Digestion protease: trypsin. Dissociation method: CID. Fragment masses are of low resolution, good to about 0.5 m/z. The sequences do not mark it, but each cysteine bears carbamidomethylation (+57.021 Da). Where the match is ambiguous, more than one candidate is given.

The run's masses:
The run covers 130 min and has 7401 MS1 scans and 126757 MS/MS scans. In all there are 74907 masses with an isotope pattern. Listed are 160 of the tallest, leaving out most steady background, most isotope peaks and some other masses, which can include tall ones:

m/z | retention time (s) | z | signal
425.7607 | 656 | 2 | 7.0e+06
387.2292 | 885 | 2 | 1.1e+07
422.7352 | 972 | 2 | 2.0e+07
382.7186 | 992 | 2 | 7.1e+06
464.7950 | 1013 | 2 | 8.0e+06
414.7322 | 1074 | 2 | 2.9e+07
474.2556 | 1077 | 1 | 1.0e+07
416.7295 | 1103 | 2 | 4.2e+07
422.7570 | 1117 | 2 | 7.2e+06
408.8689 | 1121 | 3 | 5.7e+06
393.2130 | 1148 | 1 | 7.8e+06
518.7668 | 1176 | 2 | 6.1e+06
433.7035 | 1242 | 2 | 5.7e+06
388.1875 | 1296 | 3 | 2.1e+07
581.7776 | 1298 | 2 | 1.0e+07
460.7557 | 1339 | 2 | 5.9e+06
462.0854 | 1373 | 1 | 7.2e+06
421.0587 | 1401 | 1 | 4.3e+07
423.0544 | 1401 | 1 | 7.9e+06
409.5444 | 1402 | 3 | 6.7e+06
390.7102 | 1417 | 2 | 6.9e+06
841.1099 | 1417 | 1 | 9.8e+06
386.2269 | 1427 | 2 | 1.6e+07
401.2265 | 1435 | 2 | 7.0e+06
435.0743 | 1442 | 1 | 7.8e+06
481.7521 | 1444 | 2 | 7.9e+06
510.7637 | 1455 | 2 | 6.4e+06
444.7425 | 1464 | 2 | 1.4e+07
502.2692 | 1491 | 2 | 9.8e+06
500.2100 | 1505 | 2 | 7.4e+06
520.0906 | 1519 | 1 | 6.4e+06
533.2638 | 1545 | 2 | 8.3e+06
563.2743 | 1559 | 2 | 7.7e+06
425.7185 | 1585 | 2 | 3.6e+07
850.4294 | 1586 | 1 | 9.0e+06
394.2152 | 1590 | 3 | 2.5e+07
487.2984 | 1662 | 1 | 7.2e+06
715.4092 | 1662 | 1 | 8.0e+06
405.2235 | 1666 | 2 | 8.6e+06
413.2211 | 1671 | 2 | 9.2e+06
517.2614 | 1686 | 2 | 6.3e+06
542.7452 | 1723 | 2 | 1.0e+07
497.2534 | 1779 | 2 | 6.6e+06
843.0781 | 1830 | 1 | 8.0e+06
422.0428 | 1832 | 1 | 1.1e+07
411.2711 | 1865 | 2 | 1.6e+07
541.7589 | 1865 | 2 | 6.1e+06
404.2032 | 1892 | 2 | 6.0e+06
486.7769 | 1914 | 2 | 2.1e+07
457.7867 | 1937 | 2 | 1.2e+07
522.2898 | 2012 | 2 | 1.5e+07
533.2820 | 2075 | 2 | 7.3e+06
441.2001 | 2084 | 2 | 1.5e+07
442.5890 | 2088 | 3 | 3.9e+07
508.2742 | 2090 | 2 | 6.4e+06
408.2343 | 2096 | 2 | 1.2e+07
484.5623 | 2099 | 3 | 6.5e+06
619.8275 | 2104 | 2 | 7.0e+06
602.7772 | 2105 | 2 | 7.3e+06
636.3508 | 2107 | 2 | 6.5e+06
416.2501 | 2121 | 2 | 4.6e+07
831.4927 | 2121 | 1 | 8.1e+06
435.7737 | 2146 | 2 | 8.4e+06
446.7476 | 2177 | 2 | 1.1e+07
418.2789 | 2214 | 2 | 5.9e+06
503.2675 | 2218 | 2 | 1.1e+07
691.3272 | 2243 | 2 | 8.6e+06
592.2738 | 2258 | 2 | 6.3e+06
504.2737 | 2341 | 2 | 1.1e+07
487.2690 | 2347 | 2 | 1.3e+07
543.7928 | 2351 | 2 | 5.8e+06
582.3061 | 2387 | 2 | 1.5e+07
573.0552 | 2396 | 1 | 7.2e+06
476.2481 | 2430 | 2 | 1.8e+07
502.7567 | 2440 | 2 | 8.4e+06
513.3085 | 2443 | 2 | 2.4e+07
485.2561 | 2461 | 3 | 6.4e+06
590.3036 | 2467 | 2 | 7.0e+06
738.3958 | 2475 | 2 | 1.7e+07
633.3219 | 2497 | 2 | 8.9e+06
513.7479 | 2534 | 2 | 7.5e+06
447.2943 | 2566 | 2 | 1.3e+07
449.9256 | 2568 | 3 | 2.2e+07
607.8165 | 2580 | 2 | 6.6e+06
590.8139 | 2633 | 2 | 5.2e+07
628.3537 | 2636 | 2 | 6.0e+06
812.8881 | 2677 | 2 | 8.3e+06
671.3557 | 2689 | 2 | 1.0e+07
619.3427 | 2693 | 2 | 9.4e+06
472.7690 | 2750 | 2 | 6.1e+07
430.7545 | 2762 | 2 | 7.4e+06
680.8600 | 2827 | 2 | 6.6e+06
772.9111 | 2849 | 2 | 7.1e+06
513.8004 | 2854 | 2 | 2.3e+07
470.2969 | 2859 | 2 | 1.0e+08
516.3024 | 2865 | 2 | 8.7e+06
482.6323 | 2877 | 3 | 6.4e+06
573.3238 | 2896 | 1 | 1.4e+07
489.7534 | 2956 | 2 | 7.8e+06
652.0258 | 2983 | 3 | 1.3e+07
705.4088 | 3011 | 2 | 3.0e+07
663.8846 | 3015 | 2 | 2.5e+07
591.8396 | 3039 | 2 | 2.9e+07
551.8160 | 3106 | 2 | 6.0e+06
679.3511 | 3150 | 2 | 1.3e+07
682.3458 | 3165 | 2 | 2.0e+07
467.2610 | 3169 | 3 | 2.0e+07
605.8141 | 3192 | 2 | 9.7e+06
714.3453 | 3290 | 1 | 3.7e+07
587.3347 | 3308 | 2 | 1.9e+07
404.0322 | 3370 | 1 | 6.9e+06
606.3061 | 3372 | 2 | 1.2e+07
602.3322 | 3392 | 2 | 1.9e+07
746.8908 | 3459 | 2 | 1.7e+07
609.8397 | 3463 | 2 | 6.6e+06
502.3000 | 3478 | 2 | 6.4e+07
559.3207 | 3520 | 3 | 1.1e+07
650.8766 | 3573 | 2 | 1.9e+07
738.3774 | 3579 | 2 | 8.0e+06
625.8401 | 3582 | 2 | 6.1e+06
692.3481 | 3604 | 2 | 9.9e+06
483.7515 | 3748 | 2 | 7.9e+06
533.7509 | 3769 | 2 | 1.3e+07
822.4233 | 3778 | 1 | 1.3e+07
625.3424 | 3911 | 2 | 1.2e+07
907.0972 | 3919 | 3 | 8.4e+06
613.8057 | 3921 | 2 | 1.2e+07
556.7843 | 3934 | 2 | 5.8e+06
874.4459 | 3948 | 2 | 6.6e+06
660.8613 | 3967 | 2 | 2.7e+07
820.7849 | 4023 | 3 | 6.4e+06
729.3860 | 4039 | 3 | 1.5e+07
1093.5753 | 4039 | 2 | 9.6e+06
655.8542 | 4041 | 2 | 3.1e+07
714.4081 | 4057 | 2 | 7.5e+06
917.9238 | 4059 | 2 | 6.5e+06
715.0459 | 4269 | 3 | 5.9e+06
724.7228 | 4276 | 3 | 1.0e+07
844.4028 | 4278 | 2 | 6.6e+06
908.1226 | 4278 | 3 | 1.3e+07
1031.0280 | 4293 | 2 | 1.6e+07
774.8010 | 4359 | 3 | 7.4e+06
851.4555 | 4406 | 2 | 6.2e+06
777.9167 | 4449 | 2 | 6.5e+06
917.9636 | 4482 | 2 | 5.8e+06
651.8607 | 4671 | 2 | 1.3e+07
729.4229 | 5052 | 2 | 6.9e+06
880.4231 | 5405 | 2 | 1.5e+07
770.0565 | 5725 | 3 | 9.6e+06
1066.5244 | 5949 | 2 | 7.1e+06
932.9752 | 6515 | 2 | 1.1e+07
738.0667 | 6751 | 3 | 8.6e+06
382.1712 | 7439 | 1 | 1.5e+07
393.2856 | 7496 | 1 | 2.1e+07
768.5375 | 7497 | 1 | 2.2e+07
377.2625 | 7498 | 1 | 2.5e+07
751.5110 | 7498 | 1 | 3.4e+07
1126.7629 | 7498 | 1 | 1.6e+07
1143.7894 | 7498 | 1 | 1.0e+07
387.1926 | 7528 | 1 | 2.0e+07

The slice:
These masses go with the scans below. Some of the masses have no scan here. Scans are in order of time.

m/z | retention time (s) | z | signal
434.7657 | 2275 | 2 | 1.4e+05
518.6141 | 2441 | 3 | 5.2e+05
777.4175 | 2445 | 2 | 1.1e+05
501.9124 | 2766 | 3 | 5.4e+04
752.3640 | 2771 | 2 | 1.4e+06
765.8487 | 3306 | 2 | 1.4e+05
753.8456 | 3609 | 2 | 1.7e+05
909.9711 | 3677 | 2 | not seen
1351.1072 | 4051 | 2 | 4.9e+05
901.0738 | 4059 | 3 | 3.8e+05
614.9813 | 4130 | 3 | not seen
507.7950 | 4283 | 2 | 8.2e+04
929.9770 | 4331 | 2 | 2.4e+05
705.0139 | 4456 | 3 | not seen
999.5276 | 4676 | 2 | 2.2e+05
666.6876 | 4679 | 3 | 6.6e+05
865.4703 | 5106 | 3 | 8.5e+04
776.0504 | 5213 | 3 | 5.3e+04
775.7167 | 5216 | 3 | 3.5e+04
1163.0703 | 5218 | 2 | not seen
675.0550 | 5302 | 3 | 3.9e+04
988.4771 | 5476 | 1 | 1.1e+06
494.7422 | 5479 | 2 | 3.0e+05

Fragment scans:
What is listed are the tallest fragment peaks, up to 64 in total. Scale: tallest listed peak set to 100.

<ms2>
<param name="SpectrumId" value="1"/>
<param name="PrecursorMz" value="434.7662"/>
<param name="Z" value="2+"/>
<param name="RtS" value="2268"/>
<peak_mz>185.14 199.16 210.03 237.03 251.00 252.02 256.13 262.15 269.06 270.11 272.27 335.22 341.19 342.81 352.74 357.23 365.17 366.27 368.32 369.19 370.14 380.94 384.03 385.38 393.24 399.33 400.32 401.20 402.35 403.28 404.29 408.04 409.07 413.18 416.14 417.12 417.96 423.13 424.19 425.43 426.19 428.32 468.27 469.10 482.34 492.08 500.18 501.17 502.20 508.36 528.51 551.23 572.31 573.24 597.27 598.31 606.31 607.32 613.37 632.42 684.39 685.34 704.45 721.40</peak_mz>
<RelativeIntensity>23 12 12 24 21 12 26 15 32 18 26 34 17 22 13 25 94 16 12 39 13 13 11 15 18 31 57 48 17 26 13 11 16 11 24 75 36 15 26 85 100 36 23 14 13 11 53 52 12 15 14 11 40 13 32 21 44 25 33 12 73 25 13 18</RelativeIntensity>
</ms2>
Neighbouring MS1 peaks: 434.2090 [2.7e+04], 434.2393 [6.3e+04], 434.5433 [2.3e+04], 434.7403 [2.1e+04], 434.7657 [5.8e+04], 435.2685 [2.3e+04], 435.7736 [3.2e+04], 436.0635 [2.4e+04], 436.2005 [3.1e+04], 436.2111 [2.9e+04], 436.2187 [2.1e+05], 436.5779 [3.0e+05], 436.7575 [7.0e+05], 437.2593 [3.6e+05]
Fragment matches: {"272.27": "y(2) +PR", "401.20": "y(3) +E", "500.18": "y(4) +V", "613.37": "y(5) +L", "684.39": "y(6) +A", "342.81": "y(6)²⁺", "399.33": "y(7)²⁺ +L", "185.14": "b(2) +AL", "256.13": "b(3) +A", "369.19": "b(4) +L", "468.27": "b(5) +V", "597.27": "b(6) +E", "370.14": "b(4)+i", "402.35": "y(3)+i", "685.34": "y(6)+i"}
Peptide matches:
1. ALALVEPR (0.99)

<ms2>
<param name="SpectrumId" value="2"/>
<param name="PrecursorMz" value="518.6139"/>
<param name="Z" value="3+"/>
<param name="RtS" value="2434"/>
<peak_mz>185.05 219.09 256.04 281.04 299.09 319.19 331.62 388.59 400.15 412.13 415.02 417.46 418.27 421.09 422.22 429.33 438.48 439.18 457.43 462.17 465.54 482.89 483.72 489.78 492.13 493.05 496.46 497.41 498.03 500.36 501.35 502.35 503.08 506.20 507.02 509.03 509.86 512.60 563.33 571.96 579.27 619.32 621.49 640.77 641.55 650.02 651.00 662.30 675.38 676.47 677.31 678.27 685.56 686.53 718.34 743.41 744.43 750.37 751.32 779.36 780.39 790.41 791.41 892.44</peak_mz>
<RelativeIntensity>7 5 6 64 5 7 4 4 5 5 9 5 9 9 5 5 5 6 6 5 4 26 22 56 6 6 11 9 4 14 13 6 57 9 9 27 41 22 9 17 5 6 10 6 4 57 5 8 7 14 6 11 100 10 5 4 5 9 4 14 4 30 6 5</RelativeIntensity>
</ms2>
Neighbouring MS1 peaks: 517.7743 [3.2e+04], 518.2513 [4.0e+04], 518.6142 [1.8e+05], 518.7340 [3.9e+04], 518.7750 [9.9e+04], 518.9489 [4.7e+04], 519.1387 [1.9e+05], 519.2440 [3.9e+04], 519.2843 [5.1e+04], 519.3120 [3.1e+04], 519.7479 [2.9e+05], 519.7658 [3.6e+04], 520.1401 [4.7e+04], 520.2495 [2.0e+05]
Fragment matches: {"462.17": "y(4)", "563.33": "y(5) +T", "678.27": "y(6) +D", "779.36": "y(7) +T", "892.44": "y(8) +L", "571.96": "y(10)²⁺ +IH", "621.49": "y(11)²⁺ +V", "650.02": "y(12)²⁺ +G", "685.56": "y(13)²⁺ +A", "489.78": "y(14)³⁺ +P", "185.05": "b(2) +SP", "256.04": "b(3) +A", "412.13": "b(5) +GV", "662.30": "b(7) +IH", "496.46": "b(10)²⁺ +LTD", "676.47": "y(13)-H2O²⁺", "512.60": "parent-H2O³⁺", "780.39": "y(7)+i"}
Peptide matches:
1. SPAGVIHLTDTSVTR (0.99)

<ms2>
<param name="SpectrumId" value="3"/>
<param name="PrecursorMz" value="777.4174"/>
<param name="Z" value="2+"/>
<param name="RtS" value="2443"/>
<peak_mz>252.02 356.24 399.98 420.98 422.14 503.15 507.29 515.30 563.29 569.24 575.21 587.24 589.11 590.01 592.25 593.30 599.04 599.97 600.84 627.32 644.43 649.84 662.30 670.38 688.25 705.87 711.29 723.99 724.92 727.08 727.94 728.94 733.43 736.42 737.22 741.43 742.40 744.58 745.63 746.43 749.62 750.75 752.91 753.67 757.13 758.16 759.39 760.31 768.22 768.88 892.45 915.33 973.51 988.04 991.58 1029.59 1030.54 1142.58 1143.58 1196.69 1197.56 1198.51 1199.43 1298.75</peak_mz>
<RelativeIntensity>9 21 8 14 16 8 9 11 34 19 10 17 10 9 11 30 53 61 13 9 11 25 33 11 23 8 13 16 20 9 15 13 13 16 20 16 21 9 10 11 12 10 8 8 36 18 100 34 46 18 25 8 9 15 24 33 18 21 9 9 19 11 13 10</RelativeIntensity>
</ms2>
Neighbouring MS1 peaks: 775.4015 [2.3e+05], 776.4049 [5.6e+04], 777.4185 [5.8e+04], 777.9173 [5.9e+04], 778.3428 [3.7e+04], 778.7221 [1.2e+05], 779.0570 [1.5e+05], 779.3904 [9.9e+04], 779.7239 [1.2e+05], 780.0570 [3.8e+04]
Same neutral mass as scan 2, in a different charge state and at about the same time. Shared peaks include scan 2's b(7), y(5), y(8) and y(12)²⁺.
Fragment matches: {"563.29": "y(5)", "892.45": "y(8) +LTD", "1029.59": "y(9) +H", "515.30": "y(9)²⁺", "1142.58": "y(10) +I", "1298.75": "y(12) +GV", "649.84": "y(12)²⁺", "662.30": "b(7)", "991.58": "b(10) +LTD", "507.29": "b(6)-H2O", "644.43": "b(7)-H2O", "973.51": "b(10)-H2O", "768.22": "parent-H2O²⁺", "1030.54": "y(9)+i", "1143.58": "y(10)+i"}
Peptide matches:
1. SPAGVIHLTDTSVTR (0.99)

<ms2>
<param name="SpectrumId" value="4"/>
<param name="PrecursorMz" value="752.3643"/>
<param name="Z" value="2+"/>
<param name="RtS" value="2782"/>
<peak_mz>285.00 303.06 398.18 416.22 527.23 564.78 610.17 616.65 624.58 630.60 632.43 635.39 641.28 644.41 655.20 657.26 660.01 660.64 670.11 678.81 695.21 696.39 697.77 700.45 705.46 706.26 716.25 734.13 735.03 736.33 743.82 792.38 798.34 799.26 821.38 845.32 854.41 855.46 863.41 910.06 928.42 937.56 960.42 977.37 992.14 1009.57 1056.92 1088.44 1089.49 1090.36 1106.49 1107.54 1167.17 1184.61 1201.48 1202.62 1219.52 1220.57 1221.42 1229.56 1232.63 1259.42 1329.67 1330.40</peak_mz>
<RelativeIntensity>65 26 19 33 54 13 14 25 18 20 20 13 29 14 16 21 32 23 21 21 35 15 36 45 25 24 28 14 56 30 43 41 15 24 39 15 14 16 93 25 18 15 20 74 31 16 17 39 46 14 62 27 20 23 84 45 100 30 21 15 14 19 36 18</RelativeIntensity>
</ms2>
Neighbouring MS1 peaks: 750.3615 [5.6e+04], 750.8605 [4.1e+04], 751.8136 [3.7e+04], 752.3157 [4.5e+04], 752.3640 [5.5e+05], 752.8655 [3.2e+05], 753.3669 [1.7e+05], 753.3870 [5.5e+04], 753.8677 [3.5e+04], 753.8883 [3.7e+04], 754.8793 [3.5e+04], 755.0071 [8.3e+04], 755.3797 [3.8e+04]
Fragment matches: {"303.06": "y(3) +GAR", "416.22": "y(4) +L", "632.43": "y(6) +SE", "792.38": "y(7) +C", "863.41": "y(8) +A", "977.37": "y(9) +N", "1106.49": "y(10) +E", "1219.52": "y(11) +L", "610.17": "y(11)²⁺", "660.01": "y(12)²⁺ +V", "285.00": "b(3) +NAV", "398.18": "b(4) +L", "527.23": "b(5) +E", "641.28": "b(6) +N", "1088.44": "b(10)", "1201.48": "b(11) +L", "1329.67": "b(13) +GA", "845.32": "y(8)-H2O", "960.42": "y(9)-NH3", "854.41": "b(8)-H2O", "1107.54": "y(10)+i", "1202.62": "b(11)+i", "1220.57": "y(11)+i"}
Peptide matches:
1. NAVLENACSELGAR (0.99)

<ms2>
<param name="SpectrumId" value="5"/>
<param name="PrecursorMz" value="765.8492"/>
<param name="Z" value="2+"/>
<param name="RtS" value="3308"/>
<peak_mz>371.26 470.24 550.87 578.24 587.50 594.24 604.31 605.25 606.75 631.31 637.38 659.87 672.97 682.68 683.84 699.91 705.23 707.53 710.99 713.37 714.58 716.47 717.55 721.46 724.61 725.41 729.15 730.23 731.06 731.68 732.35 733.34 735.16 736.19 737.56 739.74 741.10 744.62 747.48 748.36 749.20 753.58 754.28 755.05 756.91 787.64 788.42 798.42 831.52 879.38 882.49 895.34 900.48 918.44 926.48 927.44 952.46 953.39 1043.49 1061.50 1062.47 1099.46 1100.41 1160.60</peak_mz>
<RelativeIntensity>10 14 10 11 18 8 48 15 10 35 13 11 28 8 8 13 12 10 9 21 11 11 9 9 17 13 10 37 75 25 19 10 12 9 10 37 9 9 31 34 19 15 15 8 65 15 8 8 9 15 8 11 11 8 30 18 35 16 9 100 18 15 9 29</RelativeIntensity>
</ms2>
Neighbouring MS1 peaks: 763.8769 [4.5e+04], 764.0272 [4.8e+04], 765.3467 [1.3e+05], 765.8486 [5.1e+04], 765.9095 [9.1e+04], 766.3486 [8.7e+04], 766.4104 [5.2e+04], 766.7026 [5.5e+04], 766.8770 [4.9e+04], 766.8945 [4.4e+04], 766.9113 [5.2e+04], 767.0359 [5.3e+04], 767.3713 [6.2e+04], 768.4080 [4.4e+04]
Fragment matches: {"604.31": "y(5)", "732.35": "y(6) +Q", "895.34": "y(7) +Y", "952.46": "y(8) +G", "1099.46": "y(9) +F", "578.24": "b(5)", "798.42": "b(7) +GY", "926.48": "b(8) +Q", "605.25": "y(5)+i", "733.34": "y(6)+i", "927.44": "b(8)+i", "953.39": "y(8)+i", "1100.41": "y(9)+i"}
Peptide matches:
1. GEMLFGYQPCATR with an M+1 precursor (0.99)

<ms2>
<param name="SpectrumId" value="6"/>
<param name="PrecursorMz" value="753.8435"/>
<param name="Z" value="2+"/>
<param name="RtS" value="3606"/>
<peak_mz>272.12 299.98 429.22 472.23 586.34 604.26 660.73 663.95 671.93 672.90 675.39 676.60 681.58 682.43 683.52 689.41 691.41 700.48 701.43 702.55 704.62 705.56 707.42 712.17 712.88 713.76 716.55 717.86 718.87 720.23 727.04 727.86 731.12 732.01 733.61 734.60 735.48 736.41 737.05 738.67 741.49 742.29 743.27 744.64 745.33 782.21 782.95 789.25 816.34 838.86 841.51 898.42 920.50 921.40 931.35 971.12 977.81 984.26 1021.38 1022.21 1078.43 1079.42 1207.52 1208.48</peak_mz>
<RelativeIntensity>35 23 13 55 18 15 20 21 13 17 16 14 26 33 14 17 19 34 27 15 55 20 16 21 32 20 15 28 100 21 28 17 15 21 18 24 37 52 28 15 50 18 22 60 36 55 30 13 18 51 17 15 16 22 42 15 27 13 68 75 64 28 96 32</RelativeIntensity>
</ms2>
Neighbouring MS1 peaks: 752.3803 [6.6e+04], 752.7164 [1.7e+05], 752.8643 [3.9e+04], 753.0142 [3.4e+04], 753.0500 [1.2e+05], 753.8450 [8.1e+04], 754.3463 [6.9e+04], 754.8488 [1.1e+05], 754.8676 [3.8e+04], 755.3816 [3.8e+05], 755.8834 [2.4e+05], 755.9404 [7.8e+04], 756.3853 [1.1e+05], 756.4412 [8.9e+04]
Fragment matches: {"472.23": "y(4)", "586.34": "y(5) +N", "816.34": "y(7) +DD", "931.35": "y(8) +D", "1078.43": "y(9) +F", "1207.52": "y(10) +E", "604.26": "y(10)²⁺", "660.73": "y(11)²⁺ +I", "299.98": "b(2) +WI", "429.22": "b(3) +E", "691.41": "b(5) +FD", "921.40": "b(7) +DD", "272.12": "a(2)", "744.64": "parent-H2O²⁺", "1079.42": "y(9)+i", "1208.48": "y(10)+i"}
Peptide matches:
1. WIEFDDDNPSIR (0.99)

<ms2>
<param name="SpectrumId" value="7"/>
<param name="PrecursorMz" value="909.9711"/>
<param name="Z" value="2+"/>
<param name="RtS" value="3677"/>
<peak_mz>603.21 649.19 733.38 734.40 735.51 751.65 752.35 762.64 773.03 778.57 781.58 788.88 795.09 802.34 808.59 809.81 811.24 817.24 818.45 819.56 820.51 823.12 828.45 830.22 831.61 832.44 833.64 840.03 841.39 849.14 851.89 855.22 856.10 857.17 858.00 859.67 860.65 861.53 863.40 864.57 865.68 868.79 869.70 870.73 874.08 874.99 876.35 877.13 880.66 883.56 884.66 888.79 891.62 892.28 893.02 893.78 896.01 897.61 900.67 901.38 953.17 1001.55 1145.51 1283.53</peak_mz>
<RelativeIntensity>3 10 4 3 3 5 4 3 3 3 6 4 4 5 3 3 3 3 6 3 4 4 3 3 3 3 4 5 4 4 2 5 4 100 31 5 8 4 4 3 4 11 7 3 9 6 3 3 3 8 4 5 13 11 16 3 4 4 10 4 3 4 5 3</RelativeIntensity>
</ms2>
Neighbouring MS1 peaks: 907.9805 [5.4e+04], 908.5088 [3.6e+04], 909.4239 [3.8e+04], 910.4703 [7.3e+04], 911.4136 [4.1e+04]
Fragment matches: no assignments
Peptide matches: no reliable match

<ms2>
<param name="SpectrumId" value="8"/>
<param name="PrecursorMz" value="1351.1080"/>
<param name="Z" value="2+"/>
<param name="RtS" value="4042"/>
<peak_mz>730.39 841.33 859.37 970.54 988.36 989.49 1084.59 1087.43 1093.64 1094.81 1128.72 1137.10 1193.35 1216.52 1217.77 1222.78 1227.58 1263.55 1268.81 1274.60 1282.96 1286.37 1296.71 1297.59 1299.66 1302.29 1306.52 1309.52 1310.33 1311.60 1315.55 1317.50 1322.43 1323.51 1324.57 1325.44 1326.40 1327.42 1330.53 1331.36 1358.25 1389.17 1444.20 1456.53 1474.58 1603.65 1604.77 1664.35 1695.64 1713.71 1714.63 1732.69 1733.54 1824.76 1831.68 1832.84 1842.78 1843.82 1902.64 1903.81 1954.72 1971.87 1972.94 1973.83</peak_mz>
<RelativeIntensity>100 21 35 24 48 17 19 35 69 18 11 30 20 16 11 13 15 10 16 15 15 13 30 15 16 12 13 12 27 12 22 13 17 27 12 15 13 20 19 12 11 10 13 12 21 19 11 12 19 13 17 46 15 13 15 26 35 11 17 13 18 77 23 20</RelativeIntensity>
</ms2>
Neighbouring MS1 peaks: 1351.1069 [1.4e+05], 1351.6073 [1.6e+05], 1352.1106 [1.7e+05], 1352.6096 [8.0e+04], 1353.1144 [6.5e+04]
Fragment matches: {"730.39": "y(6)", "859.37": "y(7) +E", "988.36": "y(8) +E", "1087.43": "y(9) +V", "1216.52": "y(10) +E", "1474.58": "y(12) +EE", "1603.65": "y(13) +E", "1732.69": "y(14) +E", "1831.68": "y(15) +V", "1973.83": "y(17) +AA", "1093.64": "y(19)²⁺ +PD", "1137.10": "y(20)²⁺ +S", "1227.58": "b(12)", "1713.71": "b(16)", "1842.78": "b(17) +E", "1971.87": "b(18) +E", "841.33": "y(7)-H2O", "1695.64": "b(16)-H2O", "1824.76": "b(17)-H2O", "989.49": "y(8)+i", "1604.77": "y(13)+i", "1733.54": "y(14)+i", "1843.82": "b(17)+i", "1972.94": "b(18)+i"}
Peptide matches:
1. SLDLSPDAAVEEEEEVEEPEVEEK (0.99)

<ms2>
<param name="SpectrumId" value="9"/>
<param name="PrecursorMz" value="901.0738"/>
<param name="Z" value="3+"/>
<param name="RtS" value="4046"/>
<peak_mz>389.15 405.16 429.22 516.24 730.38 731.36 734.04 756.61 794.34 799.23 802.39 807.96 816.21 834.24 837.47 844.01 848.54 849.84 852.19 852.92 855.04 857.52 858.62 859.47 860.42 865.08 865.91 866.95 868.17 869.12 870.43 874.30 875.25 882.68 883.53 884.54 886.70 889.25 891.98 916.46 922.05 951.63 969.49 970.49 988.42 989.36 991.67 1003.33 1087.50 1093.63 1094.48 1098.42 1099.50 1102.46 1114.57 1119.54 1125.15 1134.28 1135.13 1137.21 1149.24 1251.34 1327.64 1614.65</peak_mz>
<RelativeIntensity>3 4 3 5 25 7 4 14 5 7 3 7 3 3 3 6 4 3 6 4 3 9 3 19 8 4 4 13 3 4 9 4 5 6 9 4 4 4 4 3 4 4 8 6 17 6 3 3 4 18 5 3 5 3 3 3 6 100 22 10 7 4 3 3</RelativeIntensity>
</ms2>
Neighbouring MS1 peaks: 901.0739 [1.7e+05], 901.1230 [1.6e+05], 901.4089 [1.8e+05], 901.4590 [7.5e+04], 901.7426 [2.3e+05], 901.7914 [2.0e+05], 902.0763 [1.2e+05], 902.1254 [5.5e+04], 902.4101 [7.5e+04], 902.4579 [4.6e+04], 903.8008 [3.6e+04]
Same neutral mass as scan 8, at another charge and at about the same time. The peaks in common include scan 8's y(6), y(7), y(8), y(9), y(19)²⁺ and y(20)²⁺.
Fragment matches: {"405.16": "y(3) +EEK", "730.38": "y(6) +PEV", "859.47": "y(7) +E", "988.42": "y(8) +E", "1087.50": "y(9) +V", "802.39": "y(13)²⁺", "866.95": "y(14)²⁺ +E", "916.46": "y(15)²⁺ +V", "1093.63": "y(19)²⁺", "1137.21": "y(20)²⁺ +S", "429.22": "b(4)", "516.24": "b(5) +S", "870.43": "b(9)", "969.49": "b(10) +V", "1614.65": "b(15)", "807.96": "b(15)²⁺", "857.52": "b(16)²⁺ +V", "922.05": "b(17)²⁺ +E", "1099.50": "b(20)²⁺ +EPE", "1327.64": "y(11)-H2O", "731.36": "y(6)+i", "860.42": "y(7)+i", "989.36": "y(8)+i"}
Peptide matches:
1. SLDLSPDAAVEEEEEVEEPEVEEK (0.99)

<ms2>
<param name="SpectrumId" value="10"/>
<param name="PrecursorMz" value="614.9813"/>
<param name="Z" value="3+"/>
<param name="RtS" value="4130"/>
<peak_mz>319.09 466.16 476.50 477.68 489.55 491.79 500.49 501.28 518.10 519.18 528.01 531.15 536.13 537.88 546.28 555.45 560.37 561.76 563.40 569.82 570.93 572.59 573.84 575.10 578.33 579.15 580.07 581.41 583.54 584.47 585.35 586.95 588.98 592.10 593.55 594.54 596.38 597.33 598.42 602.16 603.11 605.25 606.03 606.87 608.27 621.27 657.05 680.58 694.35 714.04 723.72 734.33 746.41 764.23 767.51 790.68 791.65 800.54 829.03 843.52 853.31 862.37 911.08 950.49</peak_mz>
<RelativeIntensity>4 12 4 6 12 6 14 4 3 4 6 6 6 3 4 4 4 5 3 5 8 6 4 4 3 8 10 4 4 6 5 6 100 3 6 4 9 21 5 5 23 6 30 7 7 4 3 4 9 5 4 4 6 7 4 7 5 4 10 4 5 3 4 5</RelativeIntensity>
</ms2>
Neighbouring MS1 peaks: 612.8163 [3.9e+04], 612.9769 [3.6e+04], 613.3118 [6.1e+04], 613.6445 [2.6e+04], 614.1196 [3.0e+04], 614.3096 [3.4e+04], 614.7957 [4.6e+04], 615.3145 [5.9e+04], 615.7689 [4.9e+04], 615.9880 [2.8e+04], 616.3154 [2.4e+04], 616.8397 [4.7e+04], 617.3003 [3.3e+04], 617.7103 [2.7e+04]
Fragment matches: no assignments
Peptide matches: no peptide assigned

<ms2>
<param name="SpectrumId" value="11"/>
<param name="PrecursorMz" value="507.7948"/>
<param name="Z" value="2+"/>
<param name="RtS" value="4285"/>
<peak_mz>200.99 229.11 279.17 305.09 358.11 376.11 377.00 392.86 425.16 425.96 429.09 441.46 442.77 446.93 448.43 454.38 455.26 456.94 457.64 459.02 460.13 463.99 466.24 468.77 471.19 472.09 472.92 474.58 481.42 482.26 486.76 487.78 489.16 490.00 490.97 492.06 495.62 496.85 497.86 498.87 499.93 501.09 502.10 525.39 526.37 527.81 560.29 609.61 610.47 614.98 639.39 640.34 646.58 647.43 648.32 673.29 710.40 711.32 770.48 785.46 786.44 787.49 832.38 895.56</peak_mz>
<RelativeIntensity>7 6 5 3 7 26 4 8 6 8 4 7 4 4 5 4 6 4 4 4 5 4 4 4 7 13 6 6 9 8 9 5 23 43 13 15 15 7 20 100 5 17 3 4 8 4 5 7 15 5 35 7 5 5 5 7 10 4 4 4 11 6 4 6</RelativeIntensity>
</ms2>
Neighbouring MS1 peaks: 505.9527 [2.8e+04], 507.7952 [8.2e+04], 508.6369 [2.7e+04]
Fragment matches: {"305.09": "y(3) +GQT", "376.11": "y(4) +A", "489.16": "y(5) +L", "560.29": "y(6) +A", "455.26": "b(4)", "526.37": "b(5) +A", "639.39": "b(6) +L", "710.40": "b(7) +A", "895.56": "b(9) +GQ", "358.11": "y(4)-H2O", "471.19": "y(5)-H2O", "498.87": "parent-H2O²⁺", "377.00": "y(4)+i", "640.34": "b(6)+i", "711.32": "b(7)+i"}
Peptide matches:
1. LLIDALAGQT (0.99)

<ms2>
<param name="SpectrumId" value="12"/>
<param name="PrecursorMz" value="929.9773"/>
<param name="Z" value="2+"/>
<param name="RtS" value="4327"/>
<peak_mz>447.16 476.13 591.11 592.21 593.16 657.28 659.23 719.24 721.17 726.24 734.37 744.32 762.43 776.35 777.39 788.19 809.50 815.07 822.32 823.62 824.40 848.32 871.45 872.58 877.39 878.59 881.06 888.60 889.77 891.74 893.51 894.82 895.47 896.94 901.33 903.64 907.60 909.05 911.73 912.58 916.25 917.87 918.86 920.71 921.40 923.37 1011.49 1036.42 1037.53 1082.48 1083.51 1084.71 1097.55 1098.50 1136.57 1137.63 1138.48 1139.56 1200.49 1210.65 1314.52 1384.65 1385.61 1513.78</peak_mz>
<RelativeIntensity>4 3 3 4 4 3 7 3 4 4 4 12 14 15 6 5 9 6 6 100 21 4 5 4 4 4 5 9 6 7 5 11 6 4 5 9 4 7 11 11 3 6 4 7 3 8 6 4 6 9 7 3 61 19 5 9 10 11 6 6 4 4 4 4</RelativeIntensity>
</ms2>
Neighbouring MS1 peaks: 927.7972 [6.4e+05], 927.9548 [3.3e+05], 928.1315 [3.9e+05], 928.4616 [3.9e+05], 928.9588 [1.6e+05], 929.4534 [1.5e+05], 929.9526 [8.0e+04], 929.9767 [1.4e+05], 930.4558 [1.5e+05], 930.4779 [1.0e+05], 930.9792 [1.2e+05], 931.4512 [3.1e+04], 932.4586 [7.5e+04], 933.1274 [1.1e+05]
Fragment matches: {"659.23": "y(5)", "788.19": "y(6) +E", "901.33": "y(7) +I", "1097.55": "y(9) +PV", "1210.65": "y(10) +L", "1384.65": "y(12) +SS", "1513.78": "y(13) +E", "762.43": "b(7)", "1200.49": "b(11)", "744.32": "b(7)-H2O", "447.16": "a(4)", "734.37": "a(7)", "1098.50": "y(9)+i"}
Peptide matches:
1. VFVESSLPVIEYYDAK (0.90)

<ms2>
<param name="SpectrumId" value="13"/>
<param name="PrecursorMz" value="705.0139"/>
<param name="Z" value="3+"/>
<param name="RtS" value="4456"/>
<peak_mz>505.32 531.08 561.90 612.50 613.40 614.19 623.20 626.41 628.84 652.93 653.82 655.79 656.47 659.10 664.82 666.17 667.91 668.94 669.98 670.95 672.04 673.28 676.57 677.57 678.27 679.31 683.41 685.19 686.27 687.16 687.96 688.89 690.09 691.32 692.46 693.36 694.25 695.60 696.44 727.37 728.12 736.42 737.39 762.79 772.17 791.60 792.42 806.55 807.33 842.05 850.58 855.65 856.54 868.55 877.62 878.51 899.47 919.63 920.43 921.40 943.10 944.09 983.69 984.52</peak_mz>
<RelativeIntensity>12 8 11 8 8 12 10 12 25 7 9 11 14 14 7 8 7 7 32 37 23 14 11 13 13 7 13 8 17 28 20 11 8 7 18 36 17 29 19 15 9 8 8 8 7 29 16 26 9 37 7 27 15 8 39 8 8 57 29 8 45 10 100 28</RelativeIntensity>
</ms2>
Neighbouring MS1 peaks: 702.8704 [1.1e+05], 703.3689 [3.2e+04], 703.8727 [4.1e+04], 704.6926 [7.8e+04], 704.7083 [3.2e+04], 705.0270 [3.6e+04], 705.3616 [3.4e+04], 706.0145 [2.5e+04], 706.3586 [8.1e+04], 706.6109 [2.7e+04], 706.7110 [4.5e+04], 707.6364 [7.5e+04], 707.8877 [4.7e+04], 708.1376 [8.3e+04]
Fragment matches: {"505.32": "y(9)²⁺", "626.41": "y(11)²⁺ +EL", "762.79": "y(13)²⁺ +WS", "806.55": "y(14)²⁺ +S", "842.05": "y(15)²⁺ +A", "877.62": "y(16)²⁺ +A", "943.10": "y(17)²⁺ +M", "983.69": "b(18)²⁺", "561.90": "y(10)²⁺ or y(15)³⁺", "669.98": "y(12)²⁺ or b(12)²⁺"}
Peptide matches:
1. DLMAASWSELPHSLVEEAK (0.95)

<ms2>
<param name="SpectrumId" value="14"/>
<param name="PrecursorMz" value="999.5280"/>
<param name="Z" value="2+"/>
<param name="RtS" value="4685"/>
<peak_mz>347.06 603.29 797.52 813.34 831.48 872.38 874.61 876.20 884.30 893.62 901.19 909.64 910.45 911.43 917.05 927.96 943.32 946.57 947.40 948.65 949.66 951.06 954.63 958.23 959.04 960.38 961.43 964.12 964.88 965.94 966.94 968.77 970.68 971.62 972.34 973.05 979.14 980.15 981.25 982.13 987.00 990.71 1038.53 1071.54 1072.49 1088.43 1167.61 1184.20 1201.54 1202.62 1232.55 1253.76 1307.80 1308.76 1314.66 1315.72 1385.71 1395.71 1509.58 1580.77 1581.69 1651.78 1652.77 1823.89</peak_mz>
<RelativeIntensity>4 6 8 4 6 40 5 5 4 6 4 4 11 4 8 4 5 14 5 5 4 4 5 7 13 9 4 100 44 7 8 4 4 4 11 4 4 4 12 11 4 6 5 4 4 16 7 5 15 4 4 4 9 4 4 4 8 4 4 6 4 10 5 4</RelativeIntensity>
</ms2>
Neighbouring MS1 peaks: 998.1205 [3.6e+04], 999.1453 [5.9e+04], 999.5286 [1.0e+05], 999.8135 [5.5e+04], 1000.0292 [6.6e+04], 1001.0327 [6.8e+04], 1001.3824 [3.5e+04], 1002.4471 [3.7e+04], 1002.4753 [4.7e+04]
Fragment matches: {"347.06": "y(3) +TAR", "603.29": "y(6) +NAA", "831.48": "y(8) +DL", "960.38": "y(9) +E", "1088.43": "y(10) +Q", "1201.54": "y(11) +L", "1314.66": "y(12) +L", "1385.71": "y(13) +A", "797.52": "b(8)", "910.45": "b(9) +L", "1038.53": "b(10) +Q", "1167.61": "b(11) +E", "1395.71": "b(13) +DL", "1509.58": "b(14) +N", "1580.77": "b(15) +A", "1651.78": "b(16) +A", "1823.89": "b(18) +TA", "813.34": "y(8)-H2O", "943.32": "y(9)-NH3", "1071.54": "y(10)-NH3", "911.43": "b(9)+i", "961.43": "y(9)+i", "1202.62": "y(11)+i", "1315.72": "y(12)+i", "1581.69": "b(15)+i", "1652.77": "b(16)+i"}
Peptide matches:
1. VVDGEIALLQEDLNAATAR (0.99)

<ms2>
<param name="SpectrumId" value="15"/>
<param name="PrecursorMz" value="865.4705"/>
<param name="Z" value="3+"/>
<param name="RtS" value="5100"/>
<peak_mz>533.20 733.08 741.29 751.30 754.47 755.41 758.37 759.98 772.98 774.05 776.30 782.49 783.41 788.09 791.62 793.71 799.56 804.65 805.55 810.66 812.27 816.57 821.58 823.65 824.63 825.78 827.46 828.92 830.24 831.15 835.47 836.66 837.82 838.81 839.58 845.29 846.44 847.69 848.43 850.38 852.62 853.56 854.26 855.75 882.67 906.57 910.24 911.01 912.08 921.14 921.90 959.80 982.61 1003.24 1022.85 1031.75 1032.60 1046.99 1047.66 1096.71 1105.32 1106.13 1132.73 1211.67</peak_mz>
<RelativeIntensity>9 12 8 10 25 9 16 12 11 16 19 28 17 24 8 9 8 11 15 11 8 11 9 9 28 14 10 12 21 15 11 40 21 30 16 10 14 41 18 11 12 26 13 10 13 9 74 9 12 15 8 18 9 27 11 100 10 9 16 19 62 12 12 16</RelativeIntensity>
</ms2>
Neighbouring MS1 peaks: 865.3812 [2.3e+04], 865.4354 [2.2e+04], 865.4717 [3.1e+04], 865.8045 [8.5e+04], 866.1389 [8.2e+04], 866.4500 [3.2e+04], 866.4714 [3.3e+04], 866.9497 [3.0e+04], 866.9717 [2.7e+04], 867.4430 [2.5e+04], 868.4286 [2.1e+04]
Fragment matches: {"754.47": "y(7)", "982.61": "y(9) +DL", "1211.67": "y(11) +TQ", "788.09": "y(14)²⁺ +HLI", "836.66": "y(15)²⁺ +P", "910.24": "y(16)²⁺ +F", "959.80": "y(17)²⁺ +V", "1003.24": "y(18)²⁺ +S", "1031.75": "y(19)²⁺ +G", "1105.32": "y(20)²⁺ +F", "533.20": "b(5)", "776.30": "b(8) +GSV", "921.14": "b(17)²⁺", "1132.73": "b(21)²⁺", "758.37": "b(8)-H2O", "755.41": "y(7)+i"}
Peptide matches:
1. AGEQFGSVFPHLITQDLPNLVAIK (0.90)

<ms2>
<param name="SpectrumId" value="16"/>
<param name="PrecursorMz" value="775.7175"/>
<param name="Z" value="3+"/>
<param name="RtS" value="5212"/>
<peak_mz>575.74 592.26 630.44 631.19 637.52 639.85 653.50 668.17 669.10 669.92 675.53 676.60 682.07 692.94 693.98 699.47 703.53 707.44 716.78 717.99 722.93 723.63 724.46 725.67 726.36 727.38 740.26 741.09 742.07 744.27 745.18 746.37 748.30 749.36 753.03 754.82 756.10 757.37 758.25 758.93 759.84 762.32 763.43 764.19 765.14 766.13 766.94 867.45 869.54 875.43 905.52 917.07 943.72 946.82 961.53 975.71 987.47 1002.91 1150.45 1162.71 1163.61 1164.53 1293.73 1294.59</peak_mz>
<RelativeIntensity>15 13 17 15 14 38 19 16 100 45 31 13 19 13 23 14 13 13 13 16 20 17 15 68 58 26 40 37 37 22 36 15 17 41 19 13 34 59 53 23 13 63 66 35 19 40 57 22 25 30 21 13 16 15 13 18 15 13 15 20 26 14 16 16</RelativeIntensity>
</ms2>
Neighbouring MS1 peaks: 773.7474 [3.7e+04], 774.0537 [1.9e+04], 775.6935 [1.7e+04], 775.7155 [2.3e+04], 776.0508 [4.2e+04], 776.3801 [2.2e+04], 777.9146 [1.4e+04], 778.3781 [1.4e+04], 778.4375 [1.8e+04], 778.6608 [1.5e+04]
Fragment matches: {"630.44": "y(5)", "987.47": "y(8) +NEN", "1150.45": "y(9) +Y", "639.85": "y(10)²⁺ +Q", "675.53": "y(11)²⁺ +A", "725.67": "y(12)²⁺ +T", "867.45": "y(15)²⁺ +GIL", "592.26": "b(5)", "762.32": "b(7) +GI", "875.43": "b(8) +L", "744.27": "y(6) or b(7)-H2O"}
Peptide matches:
1. TDFLDGILTAQYNENDLNLR (0.90)

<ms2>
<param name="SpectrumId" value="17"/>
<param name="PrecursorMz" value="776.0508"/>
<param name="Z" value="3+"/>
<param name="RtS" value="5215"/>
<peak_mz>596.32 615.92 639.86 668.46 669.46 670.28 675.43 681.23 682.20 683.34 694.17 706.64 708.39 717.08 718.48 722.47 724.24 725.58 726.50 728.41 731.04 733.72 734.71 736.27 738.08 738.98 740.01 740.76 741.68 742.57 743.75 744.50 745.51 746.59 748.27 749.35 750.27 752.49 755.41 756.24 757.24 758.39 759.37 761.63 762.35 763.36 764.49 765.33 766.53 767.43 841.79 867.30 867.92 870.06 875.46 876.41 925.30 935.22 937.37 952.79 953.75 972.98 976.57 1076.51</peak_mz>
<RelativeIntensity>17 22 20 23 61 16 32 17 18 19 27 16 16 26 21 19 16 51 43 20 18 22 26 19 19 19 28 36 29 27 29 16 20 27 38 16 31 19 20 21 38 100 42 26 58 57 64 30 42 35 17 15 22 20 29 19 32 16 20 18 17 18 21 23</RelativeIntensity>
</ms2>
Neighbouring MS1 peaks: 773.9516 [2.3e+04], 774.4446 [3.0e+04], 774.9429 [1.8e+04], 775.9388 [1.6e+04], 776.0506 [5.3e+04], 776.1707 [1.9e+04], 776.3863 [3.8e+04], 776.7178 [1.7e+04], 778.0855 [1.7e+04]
Fragment matches: {"744.50": "y(6)", "639.86": "y(10)²⁺", "675.43": "y(11)²⁺ +A", "925.30": "y(16)²⁺", "762.35": "b(7)", "875.46": "b(8) +L", "976.57": "b(9) +T", "876.41": "b(8)+i"}
Peptide matches:
1. TDFLDGILTAQYNENDLNLR with an M+1 precursor (0.45)
2. another sequence or form (0.55)

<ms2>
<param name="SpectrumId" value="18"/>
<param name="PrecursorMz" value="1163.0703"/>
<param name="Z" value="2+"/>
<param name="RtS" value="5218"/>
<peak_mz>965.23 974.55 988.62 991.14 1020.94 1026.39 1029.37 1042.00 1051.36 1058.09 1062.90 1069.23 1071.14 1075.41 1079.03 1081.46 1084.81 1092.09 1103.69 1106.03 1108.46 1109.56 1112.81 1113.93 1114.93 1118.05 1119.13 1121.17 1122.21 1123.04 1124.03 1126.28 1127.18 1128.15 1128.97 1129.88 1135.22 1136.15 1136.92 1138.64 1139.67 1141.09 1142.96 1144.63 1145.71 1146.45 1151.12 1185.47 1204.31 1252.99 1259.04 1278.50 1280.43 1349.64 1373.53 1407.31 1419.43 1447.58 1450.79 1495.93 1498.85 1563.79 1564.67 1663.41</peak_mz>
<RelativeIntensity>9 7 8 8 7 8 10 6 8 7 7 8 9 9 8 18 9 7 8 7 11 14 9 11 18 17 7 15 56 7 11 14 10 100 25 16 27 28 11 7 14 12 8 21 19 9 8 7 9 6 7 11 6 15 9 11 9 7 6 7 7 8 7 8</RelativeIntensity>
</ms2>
Fragment matches: {"1278.50": "y(10)", "1349.64": "y(11) +A", "1450.79": "y(12) +T", "1112.81": "y(19)²⁺"}
Peptide matches:
1. TDFLDGILTAQYNENDLNLR (0.90)

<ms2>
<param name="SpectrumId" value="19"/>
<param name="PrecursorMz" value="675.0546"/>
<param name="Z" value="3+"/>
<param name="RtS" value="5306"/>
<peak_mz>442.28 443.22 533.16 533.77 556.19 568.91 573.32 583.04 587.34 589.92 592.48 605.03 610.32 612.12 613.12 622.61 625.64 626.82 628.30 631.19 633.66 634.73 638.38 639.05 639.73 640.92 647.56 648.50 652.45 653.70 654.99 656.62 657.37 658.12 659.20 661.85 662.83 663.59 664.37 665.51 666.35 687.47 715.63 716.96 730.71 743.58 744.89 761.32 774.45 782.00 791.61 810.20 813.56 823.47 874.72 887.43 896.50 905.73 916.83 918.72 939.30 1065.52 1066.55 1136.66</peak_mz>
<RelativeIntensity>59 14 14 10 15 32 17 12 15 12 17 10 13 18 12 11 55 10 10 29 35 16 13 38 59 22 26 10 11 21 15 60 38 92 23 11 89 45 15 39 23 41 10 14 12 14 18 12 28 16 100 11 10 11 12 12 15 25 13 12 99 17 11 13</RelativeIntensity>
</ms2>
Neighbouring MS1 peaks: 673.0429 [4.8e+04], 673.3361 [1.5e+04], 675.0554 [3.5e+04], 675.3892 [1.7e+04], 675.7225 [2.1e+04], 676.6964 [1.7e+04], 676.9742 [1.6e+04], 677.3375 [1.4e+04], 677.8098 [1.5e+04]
Fragment matches: {"442.28": "y(4)", "573.32": "y(5) +M", "687.47": "y(6) +N", "774.45": "y(7) +S", "887.43": "y(8) +L", "1065.52": "b(10)", "1136.66": "b(11) +A", "568.91": "b(11)²⁺", "625.64": "b(12)²⁺ +L", "791.61": "b(15)²⁺ +SNM", "939.30": "b(18)²⁺ +PVV", "443.22": "y(4)+i", "1066.55": "b(10)+i"}
Peptide matches:
1. ITLEVPAELVALSNMPVVK (0.90)

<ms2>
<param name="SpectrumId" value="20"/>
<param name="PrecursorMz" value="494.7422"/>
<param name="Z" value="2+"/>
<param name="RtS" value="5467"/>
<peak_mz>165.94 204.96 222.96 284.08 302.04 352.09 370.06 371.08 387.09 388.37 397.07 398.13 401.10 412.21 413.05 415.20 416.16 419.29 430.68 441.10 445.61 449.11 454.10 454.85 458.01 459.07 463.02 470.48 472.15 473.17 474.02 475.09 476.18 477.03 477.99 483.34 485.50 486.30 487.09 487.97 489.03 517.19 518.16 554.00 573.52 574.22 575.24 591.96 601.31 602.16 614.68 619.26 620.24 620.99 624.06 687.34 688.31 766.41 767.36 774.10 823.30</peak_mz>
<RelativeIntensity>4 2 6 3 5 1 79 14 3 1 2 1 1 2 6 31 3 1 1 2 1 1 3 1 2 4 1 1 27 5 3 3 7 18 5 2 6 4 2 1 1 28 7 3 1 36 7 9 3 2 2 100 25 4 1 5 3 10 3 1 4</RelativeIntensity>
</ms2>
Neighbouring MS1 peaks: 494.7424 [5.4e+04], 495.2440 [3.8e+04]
Fragment matches: {"165.94": "y(1) +F", "222.96": "y(2) +G", "370.06": "y(3) +F", "517.19": "y(4) +F", "574.22": "y(5) +G", "687.34": "y(6) +L", "302.04": "b(3) +ATE", "415.20": "b(4) +L", "472.15": "b(5) +G", "619.26": "b(6) +F", "766.41": "b(7) +F", "823.30": "b(8) +G", "284.08": "b(3)-H2O", "397.07": "b(4)-H2O", "454.10": "b(5)-H2O", "601.31": "b(6)-H2O", "371.08": "y(3)+i", "416.16": "b(4)+i", "473.17": "b(5)+i", "518.16": "y(4)+i", "575.24": "y(5)+i", "602.16": "b(6)-H2O+i", "620.24": "b(6)+i", "688.31": "y(6)+i", "767.36": "b(7)+i"}
Peptide matches:
1. ATELGFFGF (0.99)

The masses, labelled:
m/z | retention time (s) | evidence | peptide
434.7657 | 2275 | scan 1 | ALALVEPR
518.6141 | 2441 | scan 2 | SPAGVIHLTDTSVTR
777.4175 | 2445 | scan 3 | SPAGVIHLTDTSVTR
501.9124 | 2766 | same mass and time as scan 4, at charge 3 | NAVLENACSELGAR
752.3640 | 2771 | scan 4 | NAVLENACSELGAR
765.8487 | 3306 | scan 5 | GEMLFGYQPCATR with an M+1 precursor
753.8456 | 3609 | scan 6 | WIEFDDDNPSIR
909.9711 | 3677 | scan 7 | unknown
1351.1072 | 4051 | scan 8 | SLDLSPDAAVEEEEEVEEPEVEEK
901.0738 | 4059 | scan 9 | SLDLSPDAAVEEEEEVEEPEVEEK
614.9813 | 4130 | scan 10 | unknown
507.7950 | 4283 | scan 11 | LLIDALAGQT
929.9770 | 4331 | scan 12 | VFVESSLPVIEYYDAK
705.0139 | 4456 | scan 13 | DLMAASWSELPHSLVEEAK
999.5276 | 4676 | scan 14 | VVDGEIALLQEDLNAATAR
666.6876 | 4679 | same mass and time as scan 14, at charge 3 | VVDGEIALLQEDLNAATAR
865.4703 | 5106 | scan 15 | AGEQFGSVFPHLITQDLPNLVAIK
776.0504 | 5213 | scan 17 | TDFLDGILTAQYNENDLNLR with an M+1 precursor (only a guess)
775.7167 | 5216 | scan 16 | TDFLDGILTAQYNENDLNLR
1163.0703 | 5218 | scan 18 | TDFLDGILTAQYNENDLNLR
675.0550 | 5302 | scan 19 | ITLEVPAELVALSNMPVVK
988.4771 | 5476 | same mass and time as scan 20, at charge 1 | ATELGFFGF
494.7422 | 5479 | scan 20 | ATELGFFGF